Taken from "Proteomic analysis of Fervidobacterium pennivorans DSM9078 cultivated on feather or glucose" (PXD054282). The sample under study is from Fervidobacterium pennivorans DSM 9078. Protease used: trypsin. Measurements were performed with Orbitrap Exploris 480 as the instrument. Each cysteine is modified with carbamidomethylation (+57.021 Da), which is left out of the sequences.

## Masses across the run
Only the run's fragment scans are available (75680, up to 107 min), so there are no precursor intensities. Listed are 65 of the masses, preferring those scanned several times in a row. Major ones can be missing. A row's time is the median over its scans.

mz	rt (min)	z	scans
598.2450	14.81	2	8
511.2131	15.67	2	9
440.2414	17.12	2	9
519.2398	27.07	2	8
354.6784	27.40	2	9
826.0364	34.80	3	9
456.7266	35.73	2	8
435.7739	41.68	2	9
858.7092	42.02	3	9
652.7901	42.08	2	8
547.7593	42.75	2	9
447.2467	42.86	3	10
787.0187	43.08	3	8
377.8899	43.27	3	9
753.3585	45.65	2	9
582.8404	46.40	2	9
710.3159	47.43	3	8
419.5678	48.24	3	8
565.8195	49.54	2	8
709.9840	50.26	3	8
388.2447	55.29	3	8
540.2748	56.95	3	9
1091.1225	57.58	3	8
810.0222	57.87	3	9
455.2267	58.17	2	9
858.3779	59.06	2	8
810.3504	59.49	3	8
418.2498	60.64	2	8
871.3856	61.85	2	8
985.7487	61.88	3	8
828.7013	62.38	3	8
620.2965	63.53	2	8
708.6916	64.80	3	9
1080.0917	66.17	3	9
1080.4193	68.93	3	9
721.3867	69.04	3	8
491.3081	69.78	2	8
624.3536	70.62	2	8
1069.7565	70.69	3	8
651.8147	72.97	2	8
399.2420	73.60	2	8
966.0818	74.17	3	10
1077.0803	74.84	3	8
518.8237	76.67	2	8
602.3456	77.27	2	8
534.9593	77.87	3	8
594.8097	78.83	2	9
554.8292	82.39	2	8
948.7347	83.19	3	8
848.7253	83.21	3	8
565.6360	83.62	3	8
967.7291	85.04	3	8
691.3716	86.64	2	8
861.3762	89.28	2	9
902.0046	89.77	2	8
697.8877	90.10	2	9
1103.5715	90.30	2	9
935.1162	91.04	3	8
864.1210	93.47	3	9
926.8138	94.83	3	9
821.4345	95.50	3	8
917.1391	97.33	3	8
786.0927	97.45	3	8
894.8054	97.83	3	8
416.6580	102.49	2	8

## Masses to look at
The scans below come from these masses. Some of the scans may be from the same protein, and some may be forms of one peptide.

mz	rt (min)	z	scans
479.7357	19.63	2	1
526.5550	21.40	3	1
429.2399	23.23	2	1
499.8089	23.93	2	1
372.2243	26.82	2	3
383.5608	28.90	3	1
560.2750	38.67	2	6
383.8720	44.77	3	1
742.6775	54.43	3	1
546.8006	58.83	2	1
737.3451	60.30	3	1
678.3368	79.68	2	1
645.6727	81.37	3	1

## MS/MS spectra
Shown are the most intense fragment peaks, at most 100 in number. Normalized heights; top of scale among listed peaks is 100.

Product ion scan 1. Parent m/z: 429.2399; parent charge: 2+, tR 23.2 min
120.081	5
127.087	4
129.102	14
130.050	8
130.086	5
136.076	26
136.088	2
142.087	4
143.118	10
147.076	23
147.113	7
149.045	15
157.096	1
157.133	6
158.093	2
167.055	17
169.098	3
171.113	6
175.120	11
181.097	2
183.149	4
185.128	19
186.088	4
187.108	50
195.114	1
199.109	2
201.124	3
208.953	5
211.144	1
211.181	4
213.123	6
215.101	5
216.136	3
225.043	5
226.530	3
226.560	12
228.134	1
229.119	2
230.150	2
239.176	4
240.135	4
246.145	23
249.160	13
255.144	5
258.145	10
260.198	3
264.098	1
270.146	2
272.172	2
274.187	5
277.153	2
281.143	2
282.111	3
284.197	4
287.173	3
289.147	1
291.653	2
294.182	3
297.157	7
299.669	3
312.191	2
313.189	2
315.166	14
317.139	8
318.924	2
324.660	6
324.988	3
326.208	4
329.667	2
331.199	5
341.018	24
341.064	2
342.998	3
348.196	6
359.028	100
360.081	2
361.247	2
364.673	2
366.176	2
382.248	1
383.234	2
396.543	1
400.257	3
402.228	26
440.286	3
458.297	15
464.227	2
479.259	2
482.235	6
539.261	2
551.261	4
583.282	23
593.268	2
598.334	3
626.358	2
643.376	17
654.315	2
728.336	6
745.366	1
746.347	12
Fragment ions: y1 (147.113), y2 (260.198), y3 (361.247), y4 (458.297), y6 (643.376), b2 (215.101), y1-H2O (129.102), y1-NH3 (130.086), y4-H2O (440.286), y6-NH3 (626.358), y6-H2O^2 (313.189), a2 (187.108)
ID: DVGQPTIK
Conf.: more likely than not
From: Zn-dependent protease-like protein (Ferpe_1909, H9UEL5), if the peptide is right

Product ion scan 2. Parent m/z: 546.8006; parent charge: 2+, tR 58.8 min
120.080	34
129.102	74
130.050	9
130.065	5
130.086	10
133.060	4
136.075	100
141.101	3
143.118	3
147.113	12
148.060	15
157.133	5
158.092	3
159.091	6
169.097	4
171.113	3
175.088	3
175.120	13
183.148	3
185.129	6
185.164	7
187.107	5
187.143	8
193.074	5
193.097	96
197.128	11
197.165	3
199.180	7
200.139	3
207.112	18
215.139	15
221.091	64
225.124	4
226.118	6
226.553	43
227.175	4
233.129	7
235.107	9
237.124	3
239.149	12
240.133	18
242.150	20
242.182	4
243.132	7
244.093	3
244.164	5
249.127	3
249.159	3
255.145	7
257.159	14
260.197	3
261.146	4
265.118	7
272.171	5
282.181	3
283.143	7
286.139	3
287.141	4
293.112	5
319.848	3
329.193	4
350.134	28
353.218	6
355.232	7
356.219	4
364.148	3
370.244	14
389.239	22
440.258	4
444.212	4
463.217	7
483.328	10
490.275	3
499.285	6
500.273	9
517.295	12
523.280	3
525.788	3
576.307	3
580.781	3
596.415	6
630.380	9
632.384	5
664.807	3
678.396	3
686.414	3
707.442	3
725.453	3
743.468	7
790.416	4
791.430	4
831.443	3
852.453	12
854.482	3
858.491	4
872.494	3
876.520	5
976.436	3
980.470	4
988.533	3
Fragment ions: y1 (148.060), y2 (261.146), y3 (389.239), y4 (517.295), y5 (630.380), y6 (743.468), y7 (872.494), b2 (221.091), b3 (350.134), b4 (463.217), b5 (576.307), y1-H2O (130.050), y2-H2O (243.132), y4-H2O (499.285), y4-NH3 (500.273), y6-H2O (725.453), y7-H2O (854.482), a2 (193.097), int(II-CO) (199.180), int(II) (227.175), int(IQ) (242.150), int(QK) (257.159), int(YE-CO) (265.118), int(YE) (293.112), int(IIQ) (355.232), int(EII) (356.219), int(IQK) (370.244), int(IIQK) (483.328), imm Y (136.075)
ID: GYEIIQKIE
Conf.: almost certain
From: Zn-dependent protease-like protein (Ferpe_1909, H9UEL5)

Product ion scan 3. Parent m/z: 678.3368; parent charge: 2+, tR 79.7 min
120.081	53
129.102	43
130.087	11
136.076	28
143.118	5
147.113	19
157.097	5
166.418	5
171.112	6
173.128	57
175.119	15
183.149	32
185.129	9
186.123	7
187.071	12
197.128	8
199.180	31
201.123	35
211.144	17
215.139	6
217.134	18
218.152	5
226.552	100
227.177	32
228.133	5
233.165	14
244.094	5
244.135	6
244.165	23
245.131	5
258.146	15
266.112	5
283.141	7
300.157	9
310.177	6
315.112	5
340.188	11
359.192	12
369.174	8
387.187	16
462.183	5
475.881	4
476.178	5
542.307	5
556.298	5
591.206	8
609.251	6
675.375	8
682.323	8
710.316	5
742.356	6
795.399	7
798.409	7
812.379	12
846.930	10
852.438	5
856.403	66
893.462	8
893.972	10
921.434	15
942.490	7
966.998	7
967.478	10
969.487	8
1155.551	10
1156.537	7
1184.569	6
Fragment ions: y1 (147.113), y7 (856.403), y8 (969.487), y10 (1155.551), b2 (201.123), b3 (258.146), b4 (387.187), y1-H2O (129.102), y1-NH3 (130.087), b4-H2O (369.174), a2 (173.128), a4 (359.192), int(LGE) (300.157), int(PGC) (315.112), int(EIP) (340.188), int(PGCF) (462.183), int(PGCFF) (609.251), imm F (120.081)
ID: SLGEIPGCFFTK
Conf.: highly likely
From: Cytosolic protein (Ferpe_1026, H9UC91)

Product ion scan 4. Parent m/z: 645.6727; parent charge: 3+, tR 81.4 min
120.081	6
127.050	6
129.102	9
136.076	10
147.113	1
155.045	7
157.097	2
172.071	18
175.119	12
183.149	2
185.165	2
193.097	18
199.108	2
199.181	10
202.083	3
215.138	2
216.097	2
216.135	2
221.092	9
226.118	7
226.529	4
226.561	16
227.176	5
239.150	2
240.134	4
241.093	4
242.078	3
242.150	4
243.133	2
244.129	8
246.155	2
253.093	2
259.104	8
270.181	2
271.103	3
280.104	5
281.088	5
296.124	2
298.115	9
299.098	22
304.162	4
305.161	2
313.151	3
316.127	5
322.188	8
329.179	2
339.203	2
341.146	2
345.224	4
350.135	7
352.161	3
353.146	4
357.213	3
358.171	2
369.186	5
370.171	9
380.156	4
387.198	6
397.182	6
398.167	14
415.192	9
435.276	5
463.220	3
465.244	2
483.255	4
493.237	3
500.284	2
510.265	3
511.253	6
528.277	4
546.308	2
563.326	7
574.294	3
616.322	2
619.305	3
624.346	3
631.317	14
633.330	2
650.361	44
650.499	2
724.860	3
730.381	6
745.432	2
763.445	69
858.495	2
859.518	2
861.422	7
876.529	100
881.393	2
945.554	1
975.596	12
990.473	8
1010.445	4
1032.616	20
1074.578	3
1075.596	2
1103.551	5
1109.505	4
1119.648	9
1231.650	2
Relative to scan 2, this peptide measures about 842.41 Da heavier. Recurring here: scan 2's b2, b3 and b4. Moved by the same mass: scan 2's y1 to 990.473 (y9 here), y2 to 1103.551 (y10 here), y3 to 1231.650 (y11 here).
Fragment ions: y1 (175.119), y2 (246.155), y3 (345.224), y5 (574.294), y6 (631.317), y7 (730.381), y8 (861.422), y9 (990.473), y10 (1103.551), y11 (1231.650), y11^2 (616.322), b2 (221.092), b3 (350.135), b4 (463.220), b8 (945.554), b9 (1074.578), a2 (193.097), imm Y (136.076)
ID: GYEIIQKIEMVGNDVAR
Conf.: almost certain
From: Zn-dependent protease-like protein (Ferpe_1909, H9UEL5)
Likely co-fragmented peptide: GNSGVILSQIFR (2+, m/z 645.86): b2 (172.071), b3 (259.104), b4 (316.127), y2 (322.188), b5 (415.192), b6 (528.277), y4 (563.326), y5 (650.361), y6 (763.445), y7 (876.529), y8 (975.596), y9 (1032.616), y10 (1119.648)

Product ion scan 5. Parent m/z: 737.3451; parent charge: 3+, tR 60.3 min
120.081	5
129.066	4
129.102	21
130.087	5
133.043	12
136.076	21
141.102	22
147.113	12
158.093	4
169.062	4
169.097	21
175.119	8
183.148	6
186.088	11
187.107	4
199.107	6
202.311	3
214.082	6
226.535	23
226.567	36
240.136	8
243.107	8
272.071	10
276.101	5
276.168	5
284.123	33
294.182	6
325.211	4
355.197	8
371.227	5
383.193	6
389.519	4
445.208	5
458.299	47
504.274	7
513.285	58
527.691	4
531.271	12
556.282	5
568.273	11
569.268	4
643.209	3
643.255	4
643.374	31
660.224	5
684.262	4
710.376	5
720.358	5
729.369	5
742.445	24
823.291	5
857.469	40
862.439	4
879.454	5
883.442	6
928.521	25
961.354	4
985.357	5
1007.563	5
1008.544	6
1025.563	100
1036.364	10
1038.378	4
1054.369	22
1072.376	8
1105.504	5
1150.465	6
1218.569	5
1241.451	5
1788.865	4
Fragment ions: y1 (147.113), y4 (458.299), y6 (643.374), y7 (742.445), y8 (857.469), y9 (928.521), y10 (1025.563), y10^2 (513.285), b2 (186.088), b3 (243.107), b10 (985.357), b11 (1072.376), y1-H2O (129.102), y1-NH3 (130.087), y10-H2O (1007.563), y10-NH3 (1008.544), y10-H2O^2 (504.274), b2-NH3 (169.062), b7-H2O (660.224), b8-H2O (823.291), b11-H2O (1054.369), a2 (158.093), int(PA-CO) (141.102), int(PA) (169.097), int(PT) (199.107), int(PAD) (284.123), int(GSIP) (355.197), int(PADV) (383.193), int(PADVGQ) (568.273), imm C(cam) (133.043), imm Y (136.076)
ID: GQGMCGSYSGSIPADVGQPTIK
Conf.: almost certain
From: Zn-dependent protease-like protein (Ferpe_1909, H9UEL5)

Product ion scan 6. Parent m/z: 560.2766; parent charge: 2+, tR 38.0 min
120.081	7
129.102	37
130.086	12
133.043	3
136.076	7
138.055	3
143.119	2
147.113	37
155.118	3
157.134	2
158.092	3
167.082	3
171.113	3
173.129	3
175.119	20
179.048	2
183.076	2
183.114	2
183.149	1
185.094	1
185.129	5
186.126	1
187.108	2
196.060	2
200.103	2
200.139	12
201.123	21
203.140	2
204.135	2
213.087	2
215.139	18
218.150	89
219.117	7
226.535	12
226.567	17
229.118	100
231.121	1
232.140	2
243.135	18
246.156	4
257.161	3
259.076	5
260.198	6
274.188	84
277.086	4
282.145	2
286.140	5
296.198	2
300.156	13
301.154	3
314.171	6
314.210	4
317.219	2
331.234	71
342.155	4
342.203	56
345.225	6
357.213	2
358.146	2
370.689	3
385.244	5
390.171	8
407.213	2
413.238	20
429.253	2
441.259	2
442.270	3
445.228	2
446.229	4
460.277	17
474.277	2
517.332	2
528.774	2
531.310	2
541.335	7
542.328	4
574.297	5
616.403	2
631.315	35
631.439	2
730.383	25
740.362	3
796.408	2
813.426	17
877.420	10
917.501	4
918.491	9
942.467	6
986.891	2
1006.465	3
Against scan 4, the neutral mass is about 815.46 Da lighter. Recurring here: that scan's y1, y2, y3, y5, y6 and y7.
Fragment ions: y1 (175.119), y2 (246.156), y3 (345.225), y5 (574.297), y6 (631.315), y7 (730.383), y8 (877.420), y9 (1006.465), b2 (243.135), b3 (390.171), y1-NH3 (158.092), y8-CH4SO (813.426), y9-CH4SO (942.467), a2 (215.139)
ID: IEM(+15.99)VGNDVAR
Conf.: almost certain
From: Zn-dependent protease-like protein (Ferpe_1909, H9UEL5)

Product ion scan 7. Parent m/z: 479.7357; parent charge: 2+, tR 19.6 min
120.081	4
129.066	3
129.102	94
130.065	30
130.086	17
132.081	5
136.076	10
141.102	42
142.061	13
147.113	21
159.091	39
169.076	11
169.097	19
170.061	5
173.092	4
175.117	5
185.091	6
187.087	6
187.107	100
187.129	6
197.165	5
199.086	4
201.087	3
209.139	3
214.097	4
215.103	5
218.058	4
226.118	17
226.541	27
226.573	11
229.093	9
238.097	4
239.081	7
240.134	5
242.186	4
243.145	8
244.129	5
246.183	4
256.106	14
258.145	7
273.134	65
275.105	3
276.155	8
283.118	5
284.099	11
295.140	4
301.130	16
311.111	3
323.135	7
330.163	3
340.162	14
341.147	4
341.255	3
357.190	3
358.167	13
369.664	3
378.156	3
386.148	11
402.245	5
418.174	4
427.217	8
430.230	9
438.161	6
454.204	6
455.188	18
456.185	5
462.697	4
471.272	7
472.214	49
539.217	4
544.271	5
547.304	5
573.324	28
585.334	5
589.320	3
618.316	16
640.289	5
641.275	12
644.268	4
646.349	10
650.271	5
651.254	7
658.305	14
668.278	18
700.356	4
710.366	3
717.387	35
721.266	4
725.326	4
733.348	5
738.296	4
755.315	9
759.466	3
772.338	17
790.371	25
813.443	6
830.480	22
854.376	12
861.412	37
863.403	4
Fragment ions: y1 (147.113), y2 (276.155), y5 (573.324), y6 (733.348), y7 (790.371), y8 (861.412), b2 (169.097), b3 (226.118), b4 (386.148), y1-H2O (129.102), y1-NH3 (130.086), y2-H2O (258.145), a2 (141.102)
ID: PAGCPSLEK
Conf.: almost certain
From: Cytosolic protein (Ferpe_1026, H9UC91)

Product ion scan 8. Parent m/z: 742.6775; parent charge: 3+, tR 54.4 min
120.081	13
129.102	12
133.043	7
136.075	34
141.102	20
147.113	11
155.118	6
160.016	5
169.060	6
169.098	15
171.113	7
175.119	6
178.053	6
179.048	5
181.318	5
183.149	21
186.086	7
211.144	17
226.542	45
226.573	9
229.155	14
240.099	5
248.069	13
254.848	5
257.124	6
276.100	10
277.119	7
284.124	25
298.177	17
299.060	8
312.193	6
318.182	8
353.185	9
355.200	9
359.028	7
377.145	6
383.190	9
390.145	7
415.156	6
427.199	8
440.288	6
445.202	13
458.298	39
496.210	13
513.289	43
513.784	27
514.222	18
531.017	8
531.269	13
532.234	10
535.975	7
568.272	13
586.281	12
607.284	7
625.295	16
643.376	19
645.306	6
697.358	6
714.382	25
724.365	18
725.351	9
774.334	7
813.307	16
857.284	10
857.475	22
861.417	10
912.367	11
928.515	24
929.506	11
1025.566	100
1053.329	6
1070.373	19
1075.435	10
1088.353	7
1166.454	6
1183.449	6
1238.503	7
Relative to scan 5, this peptide measures about 16.00 Da heavier. Recurring here: scan 5's b2, y1, y4, y6, y8, y9, y10 and y10^2.
Fragment ions: y1 (147.113), y4 (458.298), y6 (643.376), y8 (857.475), y9 (928.515), y10 (1025.566), y10^2 (513.289), b2 (186.086), b4 (390.145), b8 (857.284), y1-H2O (129.102), y4-H2O (440.288), b2-NH3 (169.060), b11-H2O (1070.373), b12-H2O (1183.449), int(PAD) (284.124), int(SIP) (298.177), int(PTI) (312.193), int(GSIP) (355.200), int(PADV) (383.190), int(PADVGQ) (568.272), imm C(cam) (133.043), imm Y (136.075)
ID: GQGM(+15.99)CGSYSGSIPADVGQPTIK
Conf.: highly likely
From: Zn-dependent protease-like protein (Ferpe_1909, H9UEL5)

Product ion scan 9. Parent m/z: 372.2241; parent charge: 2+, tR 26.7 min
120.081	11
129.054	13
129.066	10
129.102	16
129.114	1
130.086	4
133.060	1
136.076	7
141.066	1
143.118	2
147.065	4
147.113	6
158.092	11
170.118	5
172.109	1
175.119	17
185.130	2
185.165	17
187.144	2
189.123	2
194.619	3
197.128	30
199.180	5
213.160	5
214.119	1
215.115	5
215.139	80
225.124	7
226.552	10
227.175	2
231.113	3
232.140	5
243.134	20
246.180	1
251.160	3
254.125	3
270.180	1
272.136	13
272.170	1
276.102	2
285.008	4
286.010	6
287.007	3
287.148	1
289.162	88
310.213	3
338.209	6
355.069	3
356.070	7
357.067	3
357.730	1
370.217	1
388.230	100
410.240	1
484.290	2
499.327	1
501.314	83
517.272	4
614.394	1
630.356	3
Fragment ions: y1 (175.119), y2 (232.140), y3 (289.162), y4 (388.230), y4^2 (194.619), y5 (501.314), y5^2 (251.160), y6 (614.394), b2 (243.134), y1-NH3 (158.092), y2-NH3 (215.115), y3-NH3 (272.136), y4-H2O (370.217), y5-NH3 (484.290), b2-H2O (225.124), b3-H2O (338.209), a2 (215.139), int(IV-CO) (185.165), int(II-CO) (199.180), int(IV) (213.160), int(VGG) (214.119), int(II) (227.175), int(IVG) (270.180), imm R (129.114)
ID: EIIVGGR
Conf.: almost certain
From: Zn-dependent protease-like protein (Ferpe_1909, H9UEL5)

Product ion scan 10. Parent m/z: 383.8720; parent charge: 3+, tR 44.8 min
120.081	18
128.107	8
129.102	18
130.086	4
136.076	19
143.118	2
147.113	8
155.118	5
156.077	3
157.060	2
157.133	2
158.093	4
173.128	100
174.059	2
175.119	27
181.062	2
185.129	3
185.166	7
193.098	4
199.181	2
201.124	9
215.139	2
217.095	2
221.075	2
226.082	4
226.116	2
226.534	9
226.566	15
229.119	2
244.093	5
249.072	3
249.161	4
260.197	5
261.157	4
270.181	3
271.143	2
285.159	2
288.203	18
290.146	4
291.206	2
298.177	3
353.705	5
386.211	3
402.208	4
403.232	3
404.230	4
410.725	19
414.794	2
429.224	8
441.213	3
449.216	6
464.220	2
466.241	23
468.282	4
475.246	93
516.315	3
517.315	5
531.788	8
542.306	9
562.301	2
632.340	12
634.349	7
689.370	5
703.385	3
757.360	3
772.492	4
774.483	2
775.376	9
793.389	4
Fragment ions: y1 (175.119), y2 (290.146), y5^2 (353.705), y6^2 (410.725), y7^2 (475.246), y8^2 (531.788), b2 (201.124), y1-NH3 (158.093), y3-NH3 (429.224), y4-NH3 (542.306), y5-NH3 (689.370), y6-NH3^2 (402.208), y7-H2O^2 (466.241), a2 (173.128), int(EN-H2O) (226.082), int(EN) (244.093), imm F (120.081)
ID: SIENFIRDR
Conf.: almost certain
From: Cytosolic protein (Ferpe_1026, H9UC91)

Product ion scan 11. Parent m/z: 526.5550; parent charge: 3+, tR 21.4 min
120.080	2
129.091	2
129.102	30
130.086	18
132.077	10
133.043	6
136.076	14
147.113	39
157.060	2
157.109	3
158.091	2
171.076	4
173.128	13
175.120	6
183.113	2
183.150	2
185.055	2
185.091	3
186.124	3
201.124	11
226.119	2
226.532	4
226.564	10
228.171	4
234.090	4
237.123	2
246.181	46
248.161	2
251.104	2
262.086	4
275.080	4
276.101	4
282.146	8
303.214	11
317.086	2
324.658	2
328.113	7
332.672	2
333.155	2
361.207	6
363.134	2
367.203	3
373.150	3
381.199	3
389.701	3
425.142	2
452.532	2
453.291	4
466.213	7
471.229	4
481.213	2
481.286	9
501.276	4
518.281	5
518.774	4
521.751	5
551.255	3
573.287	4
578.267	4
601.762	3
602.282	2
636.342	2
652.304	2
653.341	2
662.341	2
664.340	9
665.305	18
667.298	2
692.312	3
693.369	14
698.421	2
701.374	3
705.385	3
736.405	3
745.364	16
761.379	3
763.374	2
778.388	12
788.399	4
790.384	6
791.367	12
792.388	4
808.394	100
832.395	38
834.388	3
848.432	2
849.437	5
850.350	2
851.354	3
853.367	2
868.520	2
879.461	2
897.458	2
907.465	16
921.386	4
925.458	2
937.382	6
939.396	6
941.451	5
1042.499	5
Fragment ions: y1 (175.120), y2 (303.214), y4 (578.267), y5 (665.305), y5^2 (333.155), y6 (778.388), y6^2 (389.701), y7 (941.451), y7^2 (471.229), y8 (1042.499), y8^2 (521.751), y9^2 (601.762), y10^2 (652.304), b2 (275.080), y1-H2O (157.109), y1-NH3 (158.091), imm C(cam) (133.043), imm Y (136.076)
ID: NCTCTYLSCDKR
Conf.: highly likely
From: Cytosolic protein (Ferpe_1026, H9UC91)
Likely co-fragmented peptide: RPNIPDDVK (2+, m/z 527.29): y1 (147.113), y2 (246.181), y3 (361.207), b4 (481.286), y5 (573.287), b6 (693.369), b7 (808.394), b8 (907.465)

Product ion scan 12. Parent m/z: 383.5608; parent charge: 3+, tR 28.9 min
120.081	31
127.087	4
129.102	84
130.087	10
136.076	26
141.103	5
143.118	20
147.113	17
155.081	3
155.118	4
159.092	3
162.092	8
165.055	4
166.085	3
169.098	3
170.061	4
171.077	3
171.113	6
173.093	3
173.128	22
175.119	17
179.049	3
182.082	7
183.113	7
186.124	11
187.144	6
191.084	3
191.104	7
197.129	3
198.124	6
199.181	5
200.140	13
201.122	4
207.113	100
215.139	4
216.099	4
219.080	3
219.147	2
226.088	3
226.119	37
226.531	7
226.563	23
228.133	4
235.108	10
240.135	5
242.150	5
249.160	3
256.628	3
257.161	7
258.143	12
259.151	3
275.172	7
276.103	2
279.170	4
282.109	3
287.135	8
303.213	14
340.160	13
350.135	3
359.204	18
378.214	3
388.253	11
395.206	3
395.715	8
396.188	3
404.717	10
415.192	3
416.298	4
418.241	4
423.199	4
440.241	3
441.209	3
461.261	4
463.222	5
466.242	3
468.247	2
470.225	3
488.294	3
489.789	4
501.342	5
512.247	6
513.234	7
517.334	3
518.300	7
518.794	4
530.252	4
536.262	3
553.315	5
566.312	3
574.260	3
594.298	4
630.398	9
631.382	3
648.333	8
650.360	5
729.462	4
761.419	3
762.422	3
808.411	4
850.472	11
Fragment ions: y1 (147.113), y2 (275.172), y3 (388.253), y4 (501.342), y7 (850.472), y8^2 (489.789), y9^2 (518.300), b2 (171.113), b6 (648.333), b7 (761.419), y1-H2O (129.102), y1-NH3 (130.087), y2-H2O (257.161), y2-NH3 (258.143), b3-H2O^2 (141.103), a2 (143.118), imm Y (136.076)
ID: IGKGYEIIQK
Conf.: almost certain
From: Zn-dependent protease-like protein (Ferpe_1909, H9UEL5)

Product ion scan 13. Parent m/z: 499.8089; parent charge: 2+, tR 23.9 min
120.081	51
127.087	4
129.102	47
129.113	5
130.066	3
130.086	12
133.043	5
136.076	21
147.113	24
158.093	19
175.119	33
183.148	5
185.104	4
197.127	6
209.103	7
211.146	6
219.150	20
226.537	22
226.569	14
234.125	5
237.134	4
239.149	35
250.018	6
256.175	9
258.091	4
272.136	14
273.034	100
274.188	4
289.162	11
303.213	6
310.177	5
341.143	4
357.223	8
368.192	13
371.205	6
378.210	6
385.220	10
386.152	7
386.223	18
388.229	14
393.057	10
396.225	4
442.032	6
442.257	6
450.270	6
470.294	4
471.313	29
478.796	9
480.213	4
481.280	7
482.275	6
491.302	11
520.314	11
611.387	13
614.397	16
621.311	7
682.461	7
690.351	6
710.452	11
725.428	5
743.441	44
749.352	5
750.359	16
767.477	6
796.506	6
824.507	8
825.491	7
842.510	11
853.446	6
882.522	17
Compared with scan 9, this peptide measures about 255.17 Da heavier. Recurring here: scan 9's y1, y3, y4 and y6.
Fragment ions: y1 (175.119), y3 (289.162), y4 (388.229), y6 (614.397), y7 (743.441), y8^2 (450.270), b2 (256.175), b3 (385.220), b5 (611.387), b6 (710.452), b7 (767.477), b8 (824.507), y1-NH3 (158.093), y3-NH3 (272.136), y4-NH3 (371.205), y7-H2O (725.428), y8-NH3 (882.522), b2-NH3 (239.149), b3-NH3 (368.192), b4-NH3 (481.280), a3 (357.223), a6 (682.461), a8 (796.506), precursor-NH3^2 (491.302), imm R (129.113)
ID: VREIIVGGR
Conf.: almost certain
From: Zn-dependent protease-like protein (Ferpe_1909, H9UEL5)

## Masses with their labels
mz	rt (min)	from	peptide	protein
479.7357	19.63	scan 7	PAGCPSLEK	Cytosolic protein (H9UC91)
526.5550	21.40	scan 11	NCTCTYLSCDKR	Cytosolic protein (H9UC91)
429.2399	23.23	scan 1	DVGQPTIK (uncertain)	Zn-dependent protease-like protein (H9UEL5), if the peptide is right
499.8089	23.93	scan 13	VREIIVGGR	Zn-dependent protease-like protein (H9UEL5)
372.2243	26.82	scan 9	EIIVGGR	Zn-dependent protease-like protein (H9UEL5)
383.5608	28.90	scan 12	IGKGYEIIQK	Zn-dependent protease-like protein (H9UEL5)
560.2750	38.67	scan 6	IEM(+15.99)VGNDVAR	Zn-dependent protease-like protein (H9UEL5)
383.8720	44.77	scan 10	SIENFIRDR	Cytosolic protein (H9UC91)
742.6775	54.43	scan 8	GQGM(+15.99)CGSYSGSIPADVGQPTIK	Zn-dependent protease-like protein (H9UEL5)
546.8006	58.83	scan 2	GYEIIQKIE	Zn-dependent protease-like protein (H9UEL5)
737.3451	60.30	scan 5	GQGMCGSYSGSIPADVGQPTIK	Zn-dependent protease-like protein (H9UEL5)
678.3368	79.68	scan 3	SLGEIPGCFFTK	Cytosolic protein (H9UC91)
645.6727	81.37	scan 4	GYEIIQKIEMVGNDVAR	Zn-dependent protease-like protein (H9UEL5)

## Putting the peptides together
- Scans 2, 4, 5, 6, 8, 9, 12 and 13: 7 peptides of Zn-dependent protease-like protein (Ferpe_1909, H9UEL5). These scans cover residues 413-463 of its 465 residues. Scan 1 may belong here too.
- Scans 3, 7, 10 and 11: 4 peptides of Cytosolic protein (Ferpe_1026, H9UC91). These scans cover residues 2-10, 14-25, 37-48 and 57-65 of its 68 residues.